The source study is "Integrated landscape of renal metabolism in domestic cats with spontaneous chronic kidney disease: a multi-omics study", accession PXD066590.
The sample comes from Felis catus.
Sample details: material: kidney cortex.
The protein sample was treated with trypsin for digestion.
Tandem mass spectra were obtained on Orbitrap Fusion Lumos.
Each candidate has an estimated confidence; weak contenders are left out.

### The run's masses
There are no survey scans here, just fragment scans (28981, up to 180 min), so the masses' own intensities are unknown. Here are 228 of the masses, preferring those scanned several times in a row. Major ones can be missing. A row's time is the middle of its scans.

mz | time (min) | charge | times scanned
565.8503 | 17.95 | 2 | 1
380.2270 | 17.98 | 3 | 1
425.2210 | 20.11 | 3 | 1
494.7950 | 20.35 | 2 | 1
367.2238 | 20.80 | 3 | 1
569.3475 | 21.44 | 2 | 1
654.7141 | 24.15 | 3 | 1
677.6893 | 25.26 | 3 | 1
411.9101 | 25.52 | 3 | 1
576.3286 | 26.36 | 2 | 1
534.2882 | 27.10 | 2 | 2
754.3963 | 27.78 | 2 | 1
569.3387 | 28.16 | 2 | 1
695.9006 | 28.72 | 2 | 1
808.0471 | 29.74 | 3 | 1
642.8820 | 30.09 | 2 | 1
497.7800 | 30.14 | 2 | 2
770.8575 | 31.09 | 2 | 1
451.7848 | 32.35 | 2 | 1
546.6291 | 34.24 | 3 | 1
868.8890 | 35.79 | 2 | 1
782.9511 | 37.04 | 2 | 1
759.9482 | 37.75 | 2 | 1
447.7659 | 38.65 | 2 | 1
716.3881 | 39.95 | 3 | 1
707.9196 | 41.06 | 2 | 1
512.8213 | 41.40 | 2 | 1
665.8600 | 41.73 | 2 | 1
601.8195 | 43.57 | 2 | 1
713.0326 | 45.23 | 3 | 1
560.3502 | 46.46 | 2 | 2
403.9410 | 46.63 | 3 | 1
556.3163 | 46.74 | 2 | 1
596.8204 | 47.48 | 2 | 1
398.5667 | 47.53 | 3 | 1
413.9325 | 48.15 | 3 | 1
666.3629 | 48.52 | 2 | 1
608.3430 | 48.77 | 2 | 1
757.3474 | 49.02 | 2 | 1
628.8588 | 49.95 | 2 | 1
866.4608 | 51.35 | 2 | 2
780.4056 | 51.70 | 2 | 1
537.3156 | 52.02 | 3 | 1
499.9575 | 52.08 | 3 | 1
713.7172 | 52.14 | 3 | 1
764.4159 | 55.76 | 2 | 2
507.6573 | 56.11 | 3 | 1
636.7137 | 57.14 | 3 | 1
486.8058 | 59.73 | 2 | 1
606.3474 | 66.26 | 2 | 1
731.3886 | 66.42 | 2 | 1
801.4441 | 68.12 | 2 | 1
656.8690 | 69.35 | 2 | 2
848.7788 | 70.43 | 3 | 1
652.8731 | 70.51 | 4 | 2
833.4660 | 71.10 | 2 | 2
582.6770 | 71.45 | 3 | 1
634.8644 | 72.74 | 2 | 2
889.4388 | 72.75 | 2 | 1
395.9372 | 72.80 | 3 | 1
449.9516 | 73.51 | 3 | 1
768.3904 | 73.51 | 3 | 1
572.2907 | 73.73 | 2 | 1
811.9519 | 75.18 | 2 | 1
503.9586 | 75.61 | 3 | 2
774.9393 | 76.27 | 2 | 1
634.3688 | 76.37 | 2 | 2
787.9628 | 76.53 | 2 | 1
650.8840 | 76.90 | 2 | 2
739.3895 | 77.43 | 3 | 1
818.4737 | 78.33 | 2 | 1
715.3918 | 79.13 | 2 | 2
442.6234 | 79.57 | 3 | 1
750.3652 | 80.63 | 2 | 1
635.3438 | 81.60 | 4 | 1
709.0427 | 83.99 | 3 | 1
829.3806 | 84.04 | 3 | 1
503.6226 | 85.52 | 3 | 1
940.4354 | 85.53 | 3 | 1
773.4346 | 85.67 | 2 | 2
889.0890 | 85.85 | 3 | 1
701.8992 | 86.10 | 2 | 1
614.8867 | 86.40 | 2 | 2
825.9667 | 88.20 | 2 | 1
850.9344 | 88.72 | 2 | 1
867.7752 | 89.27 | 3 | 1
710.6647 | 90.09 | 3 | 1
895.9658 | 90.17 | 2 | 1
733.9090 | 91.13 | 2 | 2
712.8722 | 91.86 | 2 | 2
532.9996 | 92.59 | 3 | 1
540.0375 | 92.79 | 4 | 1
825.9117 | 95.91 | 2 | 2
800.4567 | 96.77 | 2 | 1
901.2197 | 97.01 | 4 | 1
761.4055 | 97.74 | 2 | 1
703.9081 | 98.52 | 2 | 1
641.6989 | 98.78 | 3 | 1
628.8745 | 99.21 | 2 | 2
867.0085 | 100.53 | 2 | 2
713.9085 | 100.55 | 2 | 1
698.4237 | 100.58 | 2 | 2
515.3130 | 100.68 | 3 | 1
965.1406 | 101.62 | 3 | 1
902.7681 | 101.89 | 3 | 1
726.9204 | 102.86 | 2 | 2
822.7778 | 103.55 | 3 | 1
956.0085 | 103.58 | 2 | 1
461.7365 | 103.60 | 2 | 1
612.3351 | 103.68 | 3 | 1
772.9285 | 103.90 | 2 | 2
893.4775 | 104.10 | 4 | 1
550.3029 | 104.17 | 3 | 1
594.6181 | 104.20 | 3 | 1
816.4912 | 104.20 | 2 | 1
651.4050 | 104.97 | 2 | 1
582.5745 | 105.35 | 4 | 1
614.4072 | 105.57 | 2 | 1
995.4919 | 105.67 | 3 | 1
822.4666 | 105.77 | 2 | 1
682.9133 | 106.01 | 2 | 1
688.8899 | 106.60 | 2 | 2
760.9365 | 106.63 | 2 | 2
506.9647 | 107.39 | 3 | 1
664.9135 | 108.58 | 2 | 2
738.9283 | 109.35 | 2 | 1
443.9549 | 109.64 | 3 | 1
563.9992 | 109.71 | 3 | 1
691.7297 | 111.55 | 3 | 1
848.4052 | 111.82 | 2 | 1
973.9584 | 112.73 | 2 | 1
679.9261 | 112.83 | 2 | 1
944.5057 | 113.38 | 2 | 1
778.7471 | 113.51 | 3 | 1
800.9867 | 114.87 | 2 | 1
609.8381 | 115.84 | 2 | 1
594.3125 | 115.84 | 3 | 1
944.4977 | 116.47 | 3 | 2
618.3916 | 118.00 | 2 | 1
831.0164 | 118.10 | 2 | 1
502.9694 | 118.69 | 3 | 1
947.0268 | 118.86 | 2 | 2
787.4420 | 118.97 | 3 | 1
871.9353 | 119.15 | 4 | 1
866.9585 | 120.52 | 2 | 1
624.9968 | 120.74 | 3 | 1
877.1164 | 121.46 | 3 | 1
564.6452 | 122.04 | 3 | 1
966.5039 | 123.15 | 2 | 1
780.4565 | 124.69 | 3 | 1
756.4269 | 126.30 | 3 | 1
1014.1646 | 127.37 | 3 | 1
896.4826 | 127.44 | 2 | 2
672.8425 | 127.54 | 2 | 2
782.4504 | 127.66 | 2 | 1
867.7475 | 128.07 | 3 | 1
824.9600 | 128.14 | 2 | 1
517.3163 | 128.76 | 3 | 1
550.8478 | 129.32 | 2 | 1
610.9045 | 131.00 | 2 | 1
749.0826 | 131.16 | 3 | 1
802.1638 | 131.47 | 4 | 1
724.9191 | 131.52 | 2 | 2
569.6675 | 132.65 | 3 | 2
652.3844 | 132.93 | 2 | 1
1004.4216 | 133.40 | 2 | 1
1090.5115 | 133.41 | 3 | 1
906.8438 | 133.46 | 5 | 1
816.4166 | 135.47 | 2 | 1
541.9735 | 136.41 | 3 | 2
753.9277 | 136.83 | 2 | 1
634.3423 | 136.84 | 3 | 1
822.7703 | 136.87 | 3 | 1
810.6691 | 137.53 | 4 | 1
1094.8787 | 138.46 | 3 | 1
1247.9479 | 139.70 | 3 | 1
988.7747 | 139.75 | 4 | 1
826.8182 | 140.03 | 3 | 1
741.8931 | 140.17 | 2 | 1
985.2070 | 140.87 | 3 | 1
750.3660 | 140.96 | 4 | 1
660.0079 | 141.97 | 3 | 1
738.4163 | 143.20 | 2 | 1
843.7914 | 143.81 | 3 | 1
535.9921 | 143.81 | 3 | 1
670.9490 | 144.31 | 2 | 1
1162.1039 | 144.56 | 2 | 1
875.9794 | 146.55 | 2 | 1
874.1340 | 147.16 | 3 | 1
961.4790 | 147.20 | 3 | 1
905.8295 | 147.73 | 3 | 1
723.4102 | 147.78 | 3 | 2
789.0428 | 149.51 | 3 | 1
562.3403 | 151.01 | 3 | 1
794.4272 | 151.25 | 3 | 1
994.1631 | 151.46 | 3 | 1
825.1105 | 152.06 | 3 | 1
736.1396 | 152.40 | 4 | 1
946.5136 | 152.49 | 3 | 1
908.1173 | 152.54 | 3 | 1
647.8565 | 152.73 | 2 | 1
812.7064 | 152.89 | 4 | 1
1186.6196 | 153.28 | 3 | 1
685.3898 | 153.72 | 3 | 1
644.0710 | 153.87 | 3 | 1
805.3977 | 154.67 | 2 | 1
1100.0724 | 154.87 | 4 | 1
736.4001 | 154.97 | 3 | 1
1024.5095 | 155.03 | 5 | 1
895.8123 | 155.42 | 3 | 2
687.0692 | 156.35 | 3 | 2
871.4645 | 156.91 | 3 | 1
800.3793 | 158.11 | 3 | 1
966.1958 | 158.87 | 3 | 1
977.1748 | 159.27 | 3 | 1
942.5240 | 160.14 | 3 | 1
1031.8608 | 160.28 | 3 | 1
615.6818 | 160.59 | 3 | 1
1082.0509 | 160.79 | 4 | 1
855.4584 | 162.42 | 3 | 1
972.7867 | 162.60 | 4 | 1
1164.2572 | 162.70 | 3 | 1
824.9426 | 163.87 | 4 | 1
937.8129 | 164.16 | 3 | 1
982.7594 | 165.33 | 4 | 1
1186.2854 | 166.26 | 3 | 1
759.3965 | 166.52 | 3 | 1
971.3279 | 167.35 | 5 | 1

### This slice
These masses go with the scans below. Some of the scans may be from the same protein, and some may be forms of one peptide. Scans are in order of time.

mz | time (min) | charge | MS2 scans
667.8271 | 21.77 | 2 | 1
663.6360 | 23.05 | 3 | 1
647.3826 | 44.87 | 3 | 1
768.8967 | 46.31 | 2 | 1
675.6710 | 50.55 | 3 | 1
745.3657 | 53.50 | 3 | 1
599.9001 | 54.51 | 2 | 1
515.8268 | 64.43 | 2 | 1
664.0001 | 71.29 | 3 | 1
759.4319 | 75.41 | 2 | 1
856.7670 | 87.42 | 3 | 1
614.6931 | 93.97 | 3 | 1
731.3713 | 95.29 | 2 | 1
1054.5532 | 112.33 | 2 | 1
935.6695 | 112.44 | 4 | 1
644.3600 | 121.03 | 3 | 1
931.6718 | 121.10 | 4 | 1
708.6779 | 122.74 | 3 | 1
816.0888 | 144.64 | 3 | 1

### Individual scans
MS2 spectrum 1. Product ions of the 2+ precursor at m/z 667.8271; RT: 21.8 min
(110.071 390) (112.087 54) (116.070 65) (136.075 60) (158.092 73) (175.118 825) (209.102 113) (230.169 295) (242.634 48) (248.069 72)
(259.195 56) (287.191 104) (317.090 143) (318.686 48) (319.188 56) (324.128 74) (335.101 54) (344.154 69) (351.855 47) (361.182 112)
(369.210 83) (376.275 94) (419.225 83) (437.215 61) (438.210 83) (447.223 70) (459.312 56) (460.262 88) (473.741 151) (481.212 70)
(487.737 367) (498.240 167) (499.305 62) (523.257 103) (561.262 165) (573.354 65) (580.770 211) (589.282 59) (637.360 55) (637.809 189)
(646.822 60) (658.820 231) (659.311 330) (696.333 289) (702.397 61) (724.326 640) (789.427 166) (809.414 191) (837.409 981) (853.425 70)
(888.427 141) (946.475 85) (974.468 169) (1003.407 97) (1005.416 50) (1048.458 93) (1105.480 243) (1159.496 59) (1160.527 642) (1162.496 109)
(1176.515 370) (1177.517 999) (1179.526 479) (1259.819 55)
Peptide call: [TMT6plex]-GC[Carbamidomethyl]GGYLHADR
Confidence: near certain
Fragment assignments: {"837.409": "b6", "175.118": "y1", "1160.527": "b9", "724.326": "b5", "110.071": "imm H", "487.737": "b7²⁺", "659.311": "parent-NH3²⁺", "230.169": "tag ion", "696.333": "a5", "658.820": "parent-H2O²⁺", "580.770": "b9²⁺", "809.414": "a6", "974.468": "b7", "498.240": "y4", "561.262": "b4", "888.427": "y8", "209.102": "int(HA)", "361.182": "y3", "287.191": "b1", "523.257": "b8²⁺", "1048.458": "y9", "946.475": "a7", "419.225": "a2", "324.128": "int(HAD)", "158.092": "y1-NH3", "447.223": "b2", "481.212": "y4-NH3", "344.154": "y3-NH3", "437.215": "int(LHAD)", "136.075": "imm Y", "259.195": "a1", "112.087": "imm R-NH3"}

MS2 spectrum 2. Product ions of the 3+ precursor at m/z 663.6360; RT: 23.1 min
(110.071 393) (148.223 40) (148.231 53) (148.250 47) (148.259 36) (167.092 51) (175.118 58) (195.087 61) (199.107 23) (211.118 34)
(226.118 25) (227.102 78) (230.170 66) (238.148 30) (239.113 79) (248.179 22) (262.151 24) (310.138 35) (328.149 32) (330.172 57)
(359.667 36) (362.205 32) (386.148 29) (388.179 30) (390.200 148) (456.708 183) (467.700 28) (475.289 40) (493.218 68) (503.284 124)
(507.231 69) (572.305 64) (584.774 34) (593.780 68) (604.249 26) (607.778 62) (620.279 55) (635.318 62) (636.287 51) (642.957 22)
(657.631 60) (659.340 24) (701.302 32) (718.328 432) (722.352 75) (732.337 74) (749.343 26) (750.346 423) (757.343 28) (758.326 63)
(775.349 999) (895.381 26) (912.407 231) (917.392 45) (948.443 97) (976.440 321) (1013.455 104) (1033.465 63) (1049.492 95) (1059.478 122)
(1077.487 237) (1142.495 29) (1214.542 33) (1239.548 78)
Peptide call: [TMT6plex]-C[Carbamidomethyl]LC[Carbamidomethyl]SPETHGPQC[Carbamidomethyl]ASR
Confidence: near certain
Fragment assignments: {"775.349": "y7", "718.328": "y6", "750.346": "b4", "110.071": "imm H", "976.440": "b6", "1077.487": "b7", "912.407": "y8", "456.708": "y8²⁺", "390.200": "b1", "503.284": "b2", "1059.478": "b7-H2O", "1013.455": "y9", "948.443": "a6", "1049.492": "a7", "239.113": "int(TH)", "1239.548": "y11", "227.102": "int(PE)", "722.352": "a4", "732.337": "b4-H2O", "507.231": "y9²⁺", "493.218": "y4", "230.170": "tag ion", "758.326": "y7-NH3", "607.778": "b8²⁺", "635.318": "a3", "195.087": "int(HG)", "657.631": "parent-H2O³⁺", "175.118": "y1", "620.279": "y11²⁺", "167.092": "int(HG-CO)", "636.287": "b9²⁺", "475.289": "a2", "359.667": "y6²⁺", "310.138": "int(PET-H2O)", "211.118": "int(TH-CO)", "1214.542": "b8", "701.302": "y6-NH3", "362.205": "a1", "328.149": "int(PET)", "388.179": "y7²⁺", "1142.495": "y10", "386.148": "int(PQC[Carbamidomethyl])", "757.343": "y7-H2O", "604.249": "y5-NH3", "895.381": "y8-NH3", "226.118": "int(PQ)", "262.151": "y2", "199.107": "int(PE-CO)"}

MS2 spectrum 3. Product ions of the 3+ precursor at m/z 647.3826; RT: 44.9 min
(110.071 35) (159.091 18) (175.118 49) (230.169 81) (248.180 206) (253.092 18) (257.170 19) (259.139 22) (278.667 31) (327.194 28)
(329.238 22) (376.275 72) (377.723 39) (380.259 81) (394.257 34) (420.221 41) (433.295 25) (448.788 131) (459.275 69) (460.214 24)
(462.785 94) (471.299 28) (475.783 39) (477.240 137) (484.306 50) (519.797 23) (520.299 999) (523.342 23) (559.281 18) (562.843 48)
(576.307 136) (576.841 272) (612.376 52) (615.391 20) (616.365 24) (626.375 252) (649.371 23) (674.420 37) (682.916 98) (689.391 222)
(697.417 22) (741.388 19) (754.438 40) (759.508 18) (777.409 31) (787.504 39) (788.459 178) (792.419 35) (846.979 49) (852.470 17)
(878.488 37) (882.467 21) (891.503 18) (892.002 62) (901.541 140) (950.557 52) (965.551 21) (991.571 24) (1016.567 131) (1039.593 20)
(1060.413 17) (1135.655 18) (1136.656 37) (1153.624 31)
Peptide call: [TMT6plex]-MAAAAARWVLLPGARR via the M+1 peak
Confidence: toss-up
Fragment assignments: {"230.169": "tag ion", "459.275": "y4", "612.376": "y10²⁺", "175.118": "y1", "754.438": "y14²⁺", "278.667": "y5²⁺", "159.091": "imm W"}

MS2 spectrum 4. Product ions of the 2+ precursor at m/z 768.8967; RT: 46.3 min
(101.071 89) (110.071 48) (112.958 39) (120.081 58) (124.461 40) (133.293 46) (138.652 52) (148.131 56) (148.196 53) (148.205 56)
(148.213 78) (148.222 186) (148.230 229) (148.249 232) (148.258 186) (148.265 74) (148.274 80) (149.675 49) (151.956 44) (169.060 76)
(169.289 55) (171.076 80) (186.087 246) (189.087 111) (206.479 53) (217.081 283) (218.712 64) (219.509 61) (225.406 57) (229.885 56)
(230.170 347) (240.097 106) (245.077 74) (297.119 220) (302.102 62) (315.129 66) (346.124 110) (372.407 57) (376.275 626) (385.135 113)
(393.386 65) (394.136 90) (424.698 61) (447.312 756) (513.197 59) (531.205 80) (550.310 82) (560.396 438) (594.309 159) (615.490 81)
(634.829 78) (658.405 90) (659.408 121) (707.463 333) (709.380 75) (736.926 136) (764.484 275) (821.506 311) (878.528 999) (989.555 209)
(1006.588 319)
Peptide call: TDEGQQGGGFLAK[TMT6plex]
Confidence: near certain
Fragment assignments: {"878.528": "y7", "447.312": "y2", "376.275": "y1", "560.396": "y3", "230.170": "tag ion", "707.463": "y4", "1006.588": "y8", "821.506": "y6", "217.081": "b2", "764.484": "y5", "186.087": "int(GQ)", "297.119": "int(EGQ-H2O)", "989.555": "y8-NH3", "385.135": "b4-H2O", "189.087": "a2", "346.124": "b3", "101.071": "imm Q", "531.205": "b5", "245.077": "int(DE)", "315.129": "int(EGQ)", "513.197": "b5-H2O", "120.081": "imm F"}

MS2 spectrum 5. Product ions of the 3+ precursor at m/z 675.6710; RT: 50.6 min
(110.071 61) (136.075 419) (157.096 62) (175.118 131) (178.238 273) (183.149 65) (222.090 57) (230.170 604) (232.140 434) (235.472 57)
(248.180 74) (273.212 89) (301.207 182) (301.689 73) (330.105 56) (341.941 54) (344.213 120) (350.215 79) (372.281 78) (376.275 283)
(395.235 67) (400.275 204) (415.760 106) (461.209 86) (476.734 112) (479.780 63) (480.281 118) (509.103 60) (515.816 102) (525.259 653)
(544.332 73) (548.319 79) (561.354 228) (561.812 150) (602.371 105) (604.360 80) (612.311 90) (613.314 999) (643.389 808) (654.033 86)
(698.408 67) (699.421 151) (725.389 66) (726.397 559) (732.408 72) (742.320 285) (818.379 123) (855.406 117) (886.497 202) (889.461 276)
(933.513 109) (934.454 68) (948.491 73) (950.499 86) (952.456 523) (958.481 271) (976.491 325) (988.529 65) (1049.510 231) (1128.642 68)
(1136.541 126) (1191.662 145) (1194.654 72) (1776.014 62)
Peptide call: [TMT6plex]-NGPDIYSPPLGSHGGN[Deamidated]GR
Confidence: near certain
Fragment assignments: {"613.314": "b4", "525.259": "y11²⁺", "230.170": "tag ion", "726.397": "b5", "952.456": "y10", "232.140": "y2", "136.075": "imm Y", "976.491": "b7", "742.320": "y8", "889.461": "b6", "958.481": "b7-H2O", "1049.510": "y11", "175.118": "y1", "1136.541": "y12", "344.213": "b1", "480.281": "b3-H2O", "855.406": "y9", "476.734": "y10²⁺", "461.209": "y5", "948.491": "a7", "934.454": "y10-H2O", "110.071": "imm H"}

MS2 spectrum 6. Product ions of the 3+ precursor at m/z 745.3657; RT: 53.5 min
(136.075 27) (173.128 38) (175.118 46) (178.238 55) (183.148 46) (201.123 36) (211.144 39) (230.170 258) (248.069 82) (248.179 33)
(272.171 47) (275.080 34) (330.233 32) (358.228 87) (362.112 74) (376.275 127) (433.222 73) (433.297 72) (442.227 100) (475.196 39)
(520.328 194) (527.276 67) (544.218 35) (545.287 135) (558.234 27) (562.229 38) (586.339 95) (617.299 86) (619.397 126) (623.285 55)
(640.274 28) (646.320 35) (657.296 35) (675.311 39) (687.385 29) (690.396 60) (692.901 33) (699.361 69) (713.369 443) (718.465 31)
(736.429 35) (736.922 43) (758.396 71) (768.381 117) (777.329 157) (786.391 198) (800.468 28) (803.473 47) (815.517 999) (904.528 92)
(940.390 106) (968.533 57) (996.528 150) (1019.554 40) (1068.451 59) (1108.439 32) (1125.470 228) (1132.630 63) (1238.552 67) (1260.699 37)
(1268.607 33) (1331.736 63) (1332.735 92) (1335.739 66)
Peptide call: [TMT6plex]-NGGSPGSPLIGQYC[Carbamidomethyl]GSSNPR
Confidence: near certain
Fragment assignments: {"230.170": "tag ion", "1125.470": "y10", "786.391": "b7", "777.329": "y7", "996.528": "b9", "545.287": "b4", "940.390": "y8", "617.299": "y6", "758.396": "a7", "699.361": "b6", "527.276": "b4-H2O", "1238.552": "y11", "1068.451": "y9", "968.533": "a9", "272.171": "y2", "175.118": "y1", "1108.439": "y10-NH3", "136.075": "imm Y"}

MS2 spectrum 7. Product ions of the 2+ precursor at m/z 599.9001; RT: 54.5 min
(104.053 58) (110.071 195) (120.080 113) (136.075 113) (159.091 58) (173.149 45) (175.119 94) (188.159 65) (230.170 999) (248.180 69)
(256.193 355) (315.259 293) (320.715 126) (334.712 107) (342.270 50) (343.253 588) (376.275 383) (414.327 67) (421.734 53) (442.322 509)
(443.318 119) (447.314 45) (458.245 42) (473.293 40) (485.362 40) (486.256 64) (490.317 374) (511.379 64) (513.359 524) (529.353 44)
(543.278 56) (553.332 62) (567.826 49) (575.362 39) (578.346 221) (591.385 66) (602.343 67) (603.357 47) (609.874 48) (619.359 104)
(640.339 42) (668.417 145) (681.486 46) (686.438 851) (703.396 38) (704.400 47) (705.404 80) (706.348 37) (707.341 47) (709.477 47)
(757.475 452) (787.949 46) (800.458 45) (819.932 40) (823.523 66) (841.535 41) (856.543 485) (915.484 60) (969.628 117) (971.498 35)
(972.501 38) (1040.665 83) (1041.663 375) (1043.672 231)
Peptide call: [TMT6plex]-IVAPVNK[TMT6plex]
Confidence: very likely
Fragment assignments: {"230.170": "tag ion", "686.438": "y4", "343.253": "b1", "513.359": "b3", "442.322": "b2", "856.543": "y6", "757.475": "y5", "376.275": "y1", "490.317": "y2", "315.259": "a1", "414.327": "a2", "591.385": "parent-NH3²⁺", "823.523": "b6", "709.477": "b5", "681.486": "a5", "473.293": "y2-NH3", "485.362": "a3"}

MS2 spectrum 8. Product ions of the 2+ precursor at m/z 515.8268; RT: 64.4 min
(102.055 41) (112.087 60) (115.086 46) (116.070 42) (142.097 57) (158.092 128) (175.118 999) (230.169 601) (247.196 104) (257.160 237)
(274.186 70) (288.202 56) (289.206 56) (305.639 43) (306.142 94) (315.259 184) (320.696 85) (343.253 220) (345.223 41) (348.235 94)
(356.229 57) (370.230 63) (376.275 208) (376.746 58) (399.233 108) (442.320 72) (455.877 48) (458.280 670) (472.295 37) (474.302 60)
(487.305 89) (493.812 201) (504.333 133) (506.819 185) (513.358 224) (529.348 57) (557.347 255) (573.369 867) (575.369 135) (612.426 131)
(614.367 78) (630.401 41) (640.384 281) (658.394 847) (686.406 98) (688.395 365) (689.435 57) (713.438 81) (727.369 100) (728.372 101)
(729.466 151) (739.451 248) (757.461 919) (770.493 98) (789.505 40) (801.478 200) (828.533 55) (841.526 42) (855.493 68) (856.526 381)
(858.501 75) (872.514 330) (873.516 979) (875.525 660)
Peptide call: [TMT6plex]-IDVTVVR
Confidence: near certain
Fragment assignments: {"175.118": "y1", "757.461": "b5", "573.369": "y5", "658.394": "b4", "458.280": "b2", "230.169": "tag ion", "856.526": "b6", "688.395": "y6", "640.384": "b4-H2O", "557.347": "b3", "739.451": "b5-H2O", "257.160": "y2-NH3", "343.253": "b1", "506.819": "parent-H2O²⁺", "315.259": "a1", "729.466": "a5", "158.092": "y1-NH3", "274.186": "y2", "112.087": "imm R-NH3", "474.302": "y4", "356.229": "y3-NH3", "529.348": "a3", "828.533": "a6", "630.401": "a4"}

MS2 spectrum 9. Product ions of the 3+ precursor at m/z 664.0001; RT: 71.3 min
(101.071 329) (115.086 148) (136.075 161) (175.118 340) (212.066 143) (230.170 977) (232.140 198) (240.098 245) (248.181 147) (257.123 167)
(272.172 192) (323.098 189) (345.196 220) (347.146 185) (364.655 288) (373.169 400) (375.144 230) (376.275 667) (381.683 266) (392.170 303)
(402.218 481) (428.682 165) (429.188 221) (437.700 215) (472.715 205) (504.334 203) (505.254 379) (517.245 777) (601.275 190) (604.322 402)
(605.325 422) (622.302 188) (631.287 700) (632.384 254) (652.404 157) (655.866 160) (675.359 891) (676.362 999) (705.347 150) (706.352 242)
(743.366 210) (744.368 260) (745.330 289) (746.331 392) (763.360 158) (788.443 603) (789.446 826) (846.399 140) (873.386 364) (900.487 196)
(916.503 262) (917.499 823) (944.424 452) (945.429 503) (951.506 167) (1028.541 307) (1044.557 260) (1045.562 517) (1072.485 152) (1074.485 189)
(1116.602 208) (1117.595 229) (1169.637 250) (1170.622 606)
Peptide call: [TMT6plex]-DGDNNQAQQLAVLC[Carbamidomethyl]GR via the M+2 peak
Confidence: near certain
Fragment assignments: {"676.362": "y6 iso1", "230.170": "tag ion", "675.359": "y6", "789.446": "y7 iso1", "917.499": "y8 iso1", "517.245": "b3", "631.287": "b4", "788.443": "y7", "1045.562": "y9 iso1", "945.429": "b7 iso1", "402.218": "b2", "944.424": "b7", "605.325": "y5 iso1", "604.322": "y5", "746.331": "b5 iso1", "505.254": "y4", "873.386": "b6", "175.118": "y1", "101.071": "imm Q", "392.170": "y3", "745.330": "b5", "916.503": "y8", "1044.557": "y9", "375.144": "y3-NH3", "345.196": "b1", "232.140": "y2", "1072.485": "b8"}

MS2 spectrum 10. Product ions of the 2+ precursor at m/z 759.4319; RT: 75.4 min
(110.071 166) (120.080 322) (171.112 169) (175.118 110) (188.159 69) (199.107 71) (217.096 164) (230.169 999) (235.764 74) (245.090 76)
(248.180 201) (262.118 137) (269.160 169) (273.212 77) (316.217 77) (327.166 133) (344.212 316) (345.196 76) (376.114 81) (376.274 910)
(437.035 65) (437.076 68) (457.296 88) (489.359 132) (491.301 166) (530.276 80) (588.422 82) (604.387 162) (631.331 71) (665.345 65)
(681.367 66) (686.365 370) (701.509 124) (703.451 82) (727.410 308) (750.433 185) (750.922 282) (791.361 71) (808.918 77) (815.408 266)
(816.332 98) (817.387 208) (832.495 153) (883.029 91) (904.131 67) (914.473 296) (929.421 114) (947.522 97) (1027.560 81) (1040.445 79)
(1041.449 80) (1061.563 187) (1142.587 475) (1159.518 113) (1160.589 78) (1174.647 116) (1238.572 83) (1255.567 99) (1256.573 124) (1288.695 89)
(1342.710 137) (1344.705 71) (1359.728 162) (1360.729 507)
Peptide call: [TMT6plex]-NLNDEVLDK[TMT6plex]
Confidence: near certain
Fragment assignments: {"230.169": "tag ion", "376.274": "y1", "1142.587": "b8", "686.365": "b4", "344.212": "b1", "914.473": "b6", "750.922": "parent-NH3²⁺", "815.408": "b5", "1061.563": "y7", "491.301": "y2", "604.387": "y3", "832.495": "y5", "1174.647": "y8", "947.522": "y6", "457.296": "b2", "703.451": "y4", "1027.560": "b7", "316.217": "a1"}

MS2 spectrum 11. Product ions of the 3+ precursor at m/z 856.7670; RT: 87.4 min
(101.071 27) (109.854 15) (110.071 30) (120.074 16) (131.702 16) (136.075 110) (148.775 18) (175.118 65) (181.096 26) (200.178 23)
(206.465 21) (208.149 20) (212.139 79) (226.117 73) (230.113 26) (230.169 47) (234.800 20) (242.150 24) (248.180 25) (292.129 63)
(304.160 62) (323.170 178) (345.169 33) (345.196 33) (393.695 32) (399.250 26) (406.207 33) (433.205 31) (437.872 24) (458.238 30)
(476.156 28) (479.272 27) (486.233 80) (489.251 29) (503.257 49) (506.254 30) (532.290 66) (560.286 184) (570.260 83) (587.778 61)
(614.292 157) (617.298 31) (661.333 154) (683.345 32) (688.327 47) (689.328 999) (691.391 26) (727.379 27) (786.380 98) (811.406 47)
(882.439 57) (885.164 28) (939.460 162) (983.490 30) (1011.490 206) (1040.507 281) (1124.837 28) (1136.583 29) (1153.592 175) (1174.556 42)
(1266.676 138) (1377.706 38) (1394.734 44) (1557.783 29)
Peptide call: [TMT6plex]-DSGAEPPQYQLLTGAQIHEER
Confidence: near certain
Fragment assignments: {"689.328": "b5", "1040.507": "y9", "1011.490": "b8", "560.286": "b4", "323.170": "int(PPQ)", "1153.592": "y10", "939.460": "y8", "614.292": "int(PPQYQ)", "661.333": "a5", "1266.676": "y11", "136.075": "imm Y", "786.380": "b6", "570.260": "y4", "486.233": "int(PPQY)", "226.117": "int(PQ)", "532.290": "a4", "175.118": "y1", "292.129": "int(QY)", "304.160": "y2", "882.439": "y7", "230.169": "tag ion", "811.406": "y6", "1394.734": "y12", "1174.556": "b9", "1377.706": "y12-NH3", "406.207": "y6²⁺", "345.196": "b1", "683.345": "y5", "433.205": "y3", "983.490": "a8", "110.071": "imm H", "1557.783": "y13", "489.251": "b3", "727.379": "int(PPQYQL)", "101.071": "imm Q", "230.113": "int(TGA)", "242.150": "int(QL)"}

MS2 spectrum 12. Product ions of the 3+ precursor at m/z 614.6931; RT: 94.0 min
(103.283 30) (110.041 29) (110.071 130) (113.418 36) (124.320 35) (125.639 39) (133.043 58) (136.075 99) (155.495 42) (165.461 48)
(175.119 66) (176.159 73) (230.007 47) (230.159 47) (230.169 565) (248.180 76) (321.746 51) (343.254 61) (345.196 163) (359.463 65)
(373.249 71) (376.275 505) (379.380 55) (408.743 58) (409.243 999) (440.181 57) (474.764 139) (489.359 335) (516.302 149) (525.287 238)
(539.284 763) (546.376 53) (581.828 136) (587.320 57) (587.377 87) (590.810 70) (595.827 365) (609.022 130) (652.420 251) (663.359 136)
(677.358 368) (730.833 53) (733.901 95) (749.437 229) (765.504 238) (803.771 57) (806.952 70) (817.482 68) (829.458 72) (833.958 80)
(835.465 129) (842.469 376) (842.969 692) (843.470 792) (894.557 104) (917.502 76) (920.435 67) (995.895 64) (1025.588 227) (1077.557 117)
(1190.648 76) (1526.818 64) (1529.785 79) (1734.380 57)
Peptide call: [TMT6plex]-DK[TMT6plex]DMELYLK[TMT6plex]
Confidence: near certain
Fragment assignments: {"409.243": "b3²⁺", "539.284": "b5²⁺", "230.169": "tag ion", "376.275": "y1", "677.358": "b7²⁺", "595.827": "b6²⁺", "489.359": "y2", "652.420": "y3", "765.504": "y4", "749.437": "y8²⁺", "1025.588": "y6", "345.196": "b1", "474.764": "b4²⁺", "609.022": "parent-NH3³⁺", "1077.557": "b5", "136.075": "imm Y", "733.901": "b8²⁺", "1190.648": "b6", "817.482": "b3"}

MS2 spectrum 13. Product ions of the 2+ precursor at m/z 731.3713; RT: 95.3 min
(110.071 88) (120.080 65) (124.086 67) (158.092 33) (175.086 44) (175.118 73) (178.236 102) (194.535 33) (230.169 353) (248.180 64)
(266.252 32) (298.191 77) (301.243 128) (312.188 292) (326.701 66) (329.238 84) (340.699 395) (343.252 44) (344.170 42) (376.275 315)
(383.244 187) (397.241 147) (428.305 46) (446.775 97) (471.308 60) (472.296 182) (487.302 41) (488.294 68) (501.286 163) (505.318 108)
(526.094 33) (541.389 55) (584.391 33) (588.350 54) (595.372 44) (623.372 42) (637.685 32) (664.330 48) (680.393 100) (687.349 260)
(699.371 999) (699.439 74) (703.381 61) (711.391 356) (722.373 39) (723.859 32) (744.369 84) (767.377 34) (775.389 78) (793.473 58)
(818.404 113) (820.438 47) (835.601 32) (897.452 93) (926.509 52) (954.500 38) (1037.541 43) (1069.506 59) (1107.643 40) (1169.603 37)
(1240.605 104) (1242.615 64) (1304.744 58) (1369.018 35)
Peptide call: [TMT6plex]-VGDADGPLM[Oxidation]WR
Confidence: very likely
Fragment assignments: {"699.371": "parent-CH4SO²⁺", "711.391": "y6-CH4SO", "230.169": "tag ion", "687.349": "b5", "501.286": "b3", "301.243": "a1", "897.452": "y8-CH4SO", "329.238": "b1", "744.369": "b6", "775.389": "y6", "175.118": "y1", "1069.506": "y10-CH4SO", "926.509": "a8", "1037.541": "b9-CH4SO", "344.170": "y2-NH3", "954.500": "b8", "158.092": "y1-NH3"}

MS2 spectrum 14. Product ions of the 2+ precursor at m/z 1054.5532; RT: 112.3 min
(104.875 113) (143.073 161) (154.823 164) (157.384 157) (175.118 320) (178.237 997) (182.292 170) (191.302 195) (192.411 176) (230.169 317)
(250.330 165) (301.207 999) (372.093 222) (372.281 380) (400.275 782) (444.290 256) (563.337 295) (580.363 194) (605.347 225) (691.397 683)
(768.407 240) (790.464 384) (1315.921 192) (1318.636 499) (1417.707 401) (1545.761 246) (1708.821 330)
Peptide call: [TMT6plex]-AVYQVAC[Carbamidomethyl]GGELTGEGVIR
Confidence: very likely
Fragment assignments: {"301.207": "b1", "400.275": "b2", "691.397": "b4", "1318.636": "y13", "1417.707": "y14", "790.464": "b5", "372.281": "a2", "1708.821": "y16", "175.118": "y1", "230.169": "tag ion", "563.337": "b3", "444.290": "y4", "1545.761": "y15"}

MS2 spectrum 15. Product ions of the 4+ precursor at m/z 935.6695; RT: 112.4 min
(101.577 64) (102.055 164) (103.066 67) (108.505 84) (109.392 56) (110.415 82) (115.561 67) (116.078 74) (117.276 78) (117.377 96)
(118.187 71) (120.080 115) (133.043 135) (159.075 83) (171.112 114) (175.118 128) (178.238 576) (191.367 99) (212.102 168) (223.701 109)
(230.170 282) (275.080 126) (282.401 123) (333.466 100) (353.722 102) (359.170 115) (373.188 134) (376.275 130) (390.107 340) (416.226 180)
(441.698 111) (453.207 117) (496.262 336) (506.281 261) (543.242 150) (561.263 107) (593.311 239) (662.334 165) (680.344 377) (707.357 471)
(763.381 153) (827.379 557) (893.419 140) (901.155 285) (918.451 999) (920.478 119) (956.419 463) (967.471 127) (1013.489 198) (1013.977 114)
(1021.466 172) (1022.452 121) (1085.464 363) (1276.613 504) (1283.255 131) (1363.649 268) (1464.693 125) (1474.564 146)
Peptide call: [TMT6plex]-FESSM[Oxidation]EEC[Carbamidomethyl]GGDLQGPTGTFTSPNFPNPNPHSR
Confidence: very likely
Fragment assignments: {"918.451": "y8", "827.379": "b5", "1276.613": "y11", "707.357": "y6", "956.419": "b6", "680.344": "b4", "1085.464": "b7", "390.107": "int(C[Carbamidomethyl]GGD)", "496.262": "y4", "230.170": "tag ion", "1363.649": "y12", "506.281": "b2", "593.311": "b3", "1021.466": "b7-CH4SO", "212.102": "int(PN)", "662.334": "b4-H2O", "102.055": "imm E", "763.381": "b5-CH4SO", "1474.564": "b11", "133.043": "imm C(cam)", "175.118": "y1", "275.080": "int(C[Carbamidomethyl]GG)", "1464.693": "y13", "359.170": "int(PNF)", "120.080": "imm F", "159.075": "int(TG)"}

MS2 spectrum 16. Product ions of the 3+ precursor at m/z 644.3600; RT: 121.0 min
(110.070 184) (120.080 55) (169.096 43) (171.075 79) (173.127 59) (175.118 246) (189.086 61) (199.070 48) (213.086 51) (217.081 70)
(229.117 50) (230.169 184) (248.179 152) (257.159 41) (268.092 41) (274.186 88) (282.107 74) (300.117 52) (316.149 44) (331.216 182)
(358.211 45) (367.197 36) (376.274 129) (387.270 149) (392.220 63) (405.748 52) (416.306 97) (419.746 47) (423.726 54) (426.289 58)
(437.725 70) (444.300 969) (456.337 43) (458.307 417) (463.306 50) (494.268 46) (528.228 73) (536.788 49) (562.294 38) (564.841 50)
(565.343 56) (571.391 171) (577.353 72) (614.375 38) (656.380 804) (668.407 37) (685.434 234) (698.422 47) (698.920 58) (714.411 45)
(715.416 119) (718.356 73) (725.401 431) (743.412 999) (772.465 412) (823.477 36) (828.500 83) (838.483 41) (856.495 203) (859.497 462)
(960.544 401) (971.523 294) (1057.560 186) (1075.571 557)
Peptide call: [TMT6plex]-TIPDSIDTSSNIALVR
Confidence: near certain
Fragment assignments: {"743.412": "b5", "444.300": "b2", "656.380": "b4", "1075.571": "y10", "859.497": "y8", "725.401": "b5-H2O", "458.307": "y4", "772.465": "y7", "960.544": "y9", "971.523": "b7", "175.118": "y1", "685.434": "y6", "856.495": "b6", "1057.560": "y10-H2O", "230.169": "tag ion", "331.216": "b1", "571.391": "y5", "387.270": "y3", "715.416": "a5", "416.306": "a2", "274.186": "y2", "828.500": "a6", "171.075": "int(TS-H2O)", "282.107": "int(PDS-H2O)", "528.228": "int(PDSID)", "217.081": "int(DT)", "189.086": "int(TS)", "426.289": "b2-H2O", "300.117": "int(PDS)", "213.086": "int(PD)", "229.117": "int(ID)", "199.070": "int(DT-H2O)", "316.149": "int(DSI)", "257.159": "y2-NH3", "838.483": "b6-H2O", "668.407": "y6-NH3"}

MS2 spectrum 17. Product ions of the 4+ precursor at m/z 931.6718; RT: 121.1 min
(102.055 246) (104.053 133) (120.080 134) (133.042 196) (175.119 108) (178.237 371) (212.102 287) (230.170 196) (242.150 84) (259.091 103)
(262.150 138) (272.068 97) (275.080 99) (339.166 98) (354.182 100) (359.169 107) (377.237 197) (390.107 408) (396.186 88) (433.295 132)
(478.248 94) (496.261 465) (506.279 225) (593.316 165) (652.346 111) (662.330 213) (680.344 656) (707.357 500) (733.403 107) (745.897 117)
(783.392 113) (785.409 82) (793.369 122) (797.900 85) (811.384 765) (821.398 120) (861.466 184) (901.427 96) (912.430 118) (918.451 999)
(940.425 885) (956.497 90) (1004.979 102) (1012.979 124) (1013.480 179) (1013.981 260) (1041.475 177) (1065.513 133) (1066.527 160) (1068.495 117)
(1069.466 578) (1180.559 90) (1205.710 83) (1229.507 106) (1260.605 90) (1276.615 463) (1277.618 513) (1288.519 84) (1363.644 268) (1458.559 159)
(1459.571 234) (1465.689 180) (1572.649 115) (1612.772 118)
Compared with scan 15, this peptide measures about 15.99 Da lighter. Recurring here: that scan's b3, b4, y1, y4, y6, y8, y11 and y12. Shifted by that mass: scan 15's b5 to 811.384, b6 to 940.425, b7 to 1069.466, b11 to 1458.559.
Peptide call: [TMT6plex]-FESSMEEC[Carbamidomethyl]GGDLQGPTGTFTSPNFPNPNPHSR
Confidence: near certain
Fragment assignments: {"918.451": "y8", "940.425": "b6", "811.384": "b5", "680.344": "b4", "1069.466": "b7", "1277.618": "y11 iso1", "707.357": "y6", "496.261": "y4", "1276.615": "y11", "390.107": "int(C[Carbamidomethyl]GGD)", "212.102": "int(PN)", "1363.644": "y12", "1013.981": "y19²⁺ iso2", "102.055": "imm E", "1459.571": "b11 iso1", "506.279": "b2", "662.330": "b4-H2O", "377.237": "b1", "133.042": "imm C(cam)", "230.170": "tag ion", "1013.480": "y19²⁺ iso1", "1041.475": "a7", "593.316": "b3", "1458.559": "b11", "262.150": "y2", "120.080": "imm F", "104.053": "imm M", "1065.513": "y9", "1012.979": "y19²⁺", "793.369": "b5-H2O", "821.398": "y7", "912.430": "a6", "1068.495": "y20-NH3²⁺", "783.392": "a5", "652.346": "a4", "175.119": "y1", "359.169": "int(PNF)", "1229.507": "b8", "259.091": "int(EE)", "354.182": "y6²⁺", "275.080": "int(C[Carbamidomethyl]GG)", "901.427": "y8-NH3", "478.248": "y4-H2O", "242.150": "int(LQ)"}

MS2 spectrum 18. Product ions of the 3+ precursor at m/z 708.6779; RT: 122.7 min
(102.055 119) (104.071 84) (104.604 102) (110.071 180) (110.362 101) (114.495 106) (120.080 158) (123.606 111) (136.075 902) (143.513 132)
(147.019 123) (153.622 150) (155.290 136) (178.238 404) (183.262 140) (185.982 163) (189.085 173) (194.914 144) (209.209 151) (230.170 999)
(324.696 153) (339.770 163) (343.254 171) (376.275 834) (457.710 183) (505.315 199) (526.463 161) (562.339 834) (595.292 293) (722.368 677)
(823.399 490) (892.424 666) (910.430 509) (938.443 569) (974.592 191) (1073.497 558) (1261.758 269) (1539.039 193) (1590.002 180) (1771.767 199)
Peptide call: [TMT6plex]-YDSIDSYLSEC[Carbamidomethyl]GEK[TMT6plex]
Confidence: near certain
Fragment assignments: {"230.170": "tag ion", "136.075": "imm Y", "376.275": "y1", "562.339": "y3", "722.368": "y4", "892.424": "b6-H2O", "938.443": "y6", "1073.497": "b7", "910.430": "b6", "823.399": "b5", "595.292": "b3", "505.315": "y2", "102.055": "imm E"}

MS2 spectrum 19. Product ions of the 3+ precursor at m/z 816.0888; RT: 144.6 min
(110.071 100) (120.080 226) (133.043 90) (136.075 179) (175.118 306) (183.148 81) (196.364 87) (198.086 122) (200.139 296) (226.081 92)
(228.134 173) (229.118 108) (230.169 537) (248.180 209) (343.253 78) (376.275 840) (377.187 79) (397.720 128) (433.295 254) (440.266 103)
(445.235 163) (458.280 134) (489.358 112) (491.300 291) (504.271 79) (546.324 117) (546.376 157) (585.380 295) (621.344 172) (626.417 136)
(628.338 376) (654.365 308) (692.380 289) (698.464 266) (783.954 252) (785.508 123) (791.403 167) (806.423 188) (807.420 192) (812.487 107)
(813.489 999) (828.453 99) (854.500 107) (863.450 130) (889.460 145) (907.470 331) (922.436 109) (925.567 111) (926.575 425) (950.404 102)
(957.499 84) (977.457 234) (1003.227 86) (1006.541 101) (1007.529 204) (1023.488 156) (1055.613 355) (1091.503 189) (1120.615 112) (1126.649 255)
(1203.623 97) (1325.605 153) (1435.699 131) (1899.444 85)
Peptide call: [TMT6plex]-ILEIDIEATQNC[Carbamidomethyl]YYDK[TMT6plex]
Confidence: near certain
Fragment assignments: {"813.489": "b5", "376.275": "y1", "230.169": "tag ion", "926.575": "b6", "1055.613": "b7", "654.365": "y3", "585.380": "b3", "491.300": "y2", "698.464": "b4", "1126.649": "b8", "977.457": "y5", "1091.503": "y6", "136.075": "imm Y", "922.436": "y13-H2O²⁺", "133.043": "imm C(cam)", "343.253": "b1"}

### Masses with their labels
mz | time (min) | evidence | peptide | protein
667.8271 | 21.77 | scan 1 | [TMT6plex]-GC[Carbamidomethyl]GGYLHADR | CUBN
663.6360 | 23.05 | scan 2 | [TMT6plex]-C[Carbamidomethyl]LC[Carbamidomethyl]SPETHGPQC[Carbamidomethyl]ASR | CUBN
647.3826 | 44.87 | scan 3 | [TMT6plex]-MAAAAARWVLLPGARR via the M+1 peak (only a guess) | PMPCB, if the peptide is right
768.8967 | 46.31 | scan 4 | TDEGQQGGGFLAK[TMT6plex] | CUBN
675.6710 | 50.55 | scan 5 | [TMT6plex]-NGPDIYSPPLGSHGGN[Deamidated]GR | CUBN
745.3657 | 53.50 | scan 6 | [TMT6plex]-NGGSPGSPLIGQYC[Carbamidomethyl]GSSNPR | CUBN
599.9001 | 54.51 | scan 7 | [TMT6plex]-IVAPVNK[TMT6plex] | CUBN
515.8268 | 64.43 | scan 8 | [TMT6plex]-IDVTVVR | CUBN
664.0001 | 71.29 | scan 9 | [TMT6plex]-DGDNNQAQQLAVLC[Carbamidomethyl]GR via the M+2 peak | CUBN
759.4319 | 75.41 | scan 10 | [TMT6plex]-NLNDEVLDK[TMT6plex] | SULT1B1
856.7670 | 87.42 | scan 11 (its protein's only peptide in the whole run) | [TMT6plex]-DSGAEPPQYQLLTGAQIHEER | MTIF3 (rests on one peptide)
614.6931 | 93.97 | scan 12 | [TMT6plex]-DK[TMT6plex]DMELYLK[TMT6plex] | TBC1D13
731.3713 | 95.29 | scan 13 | [TMT6plex]-VGDADGPLM[Oxidation]WR | CUBN
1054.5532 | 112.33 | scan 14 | [TMT6plex]-AVYQVAC[Carbamidomethyl]GGELTGEGVIR | CUBN
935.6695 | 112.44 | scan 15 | [TMT6plex]-FESSM[Oxidation]EEC[Carbamidomethyl]GGDLQGPTGTFTSPNFPNPNPHSR | CUBN
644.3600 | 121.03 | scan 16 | [TMT6plex]-TIPDSIDTSSNIALVR | CUBN
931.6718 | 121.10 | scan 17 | [TMT6plex]-FESSMEEC[Carbamidomethyl]GGDLQGPTGTFTSPNFPNPNPHSR | CUBN
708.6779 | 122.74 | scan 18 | [TMT6plex]-YDSIDSYLSEC[Carbamidomethyl]GEK[TMT6plex] | GCLC
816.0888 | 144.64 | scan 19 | [TMT6plex]-ILEIDIEATQNC[Carbamidomethyl]YYDK[TMT6plex] | CUBN

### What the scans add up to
- Scans 1, 2, 4, 5, 6, 7, 8, 9, 13, 14, 15, 16, 17 and 19: 13 peptides of Cubilin (CUBN, A0ABI7YTC7). These scans cover residues 196-210, 796-802, 807-824, 1258-1270, 1891-1906, 2038-2053, 2088-2097, 2154-2171, 2411-2426, 2442-2473, 2634-2644, 2748-2767 and 3186-3192 of its 3620 residues.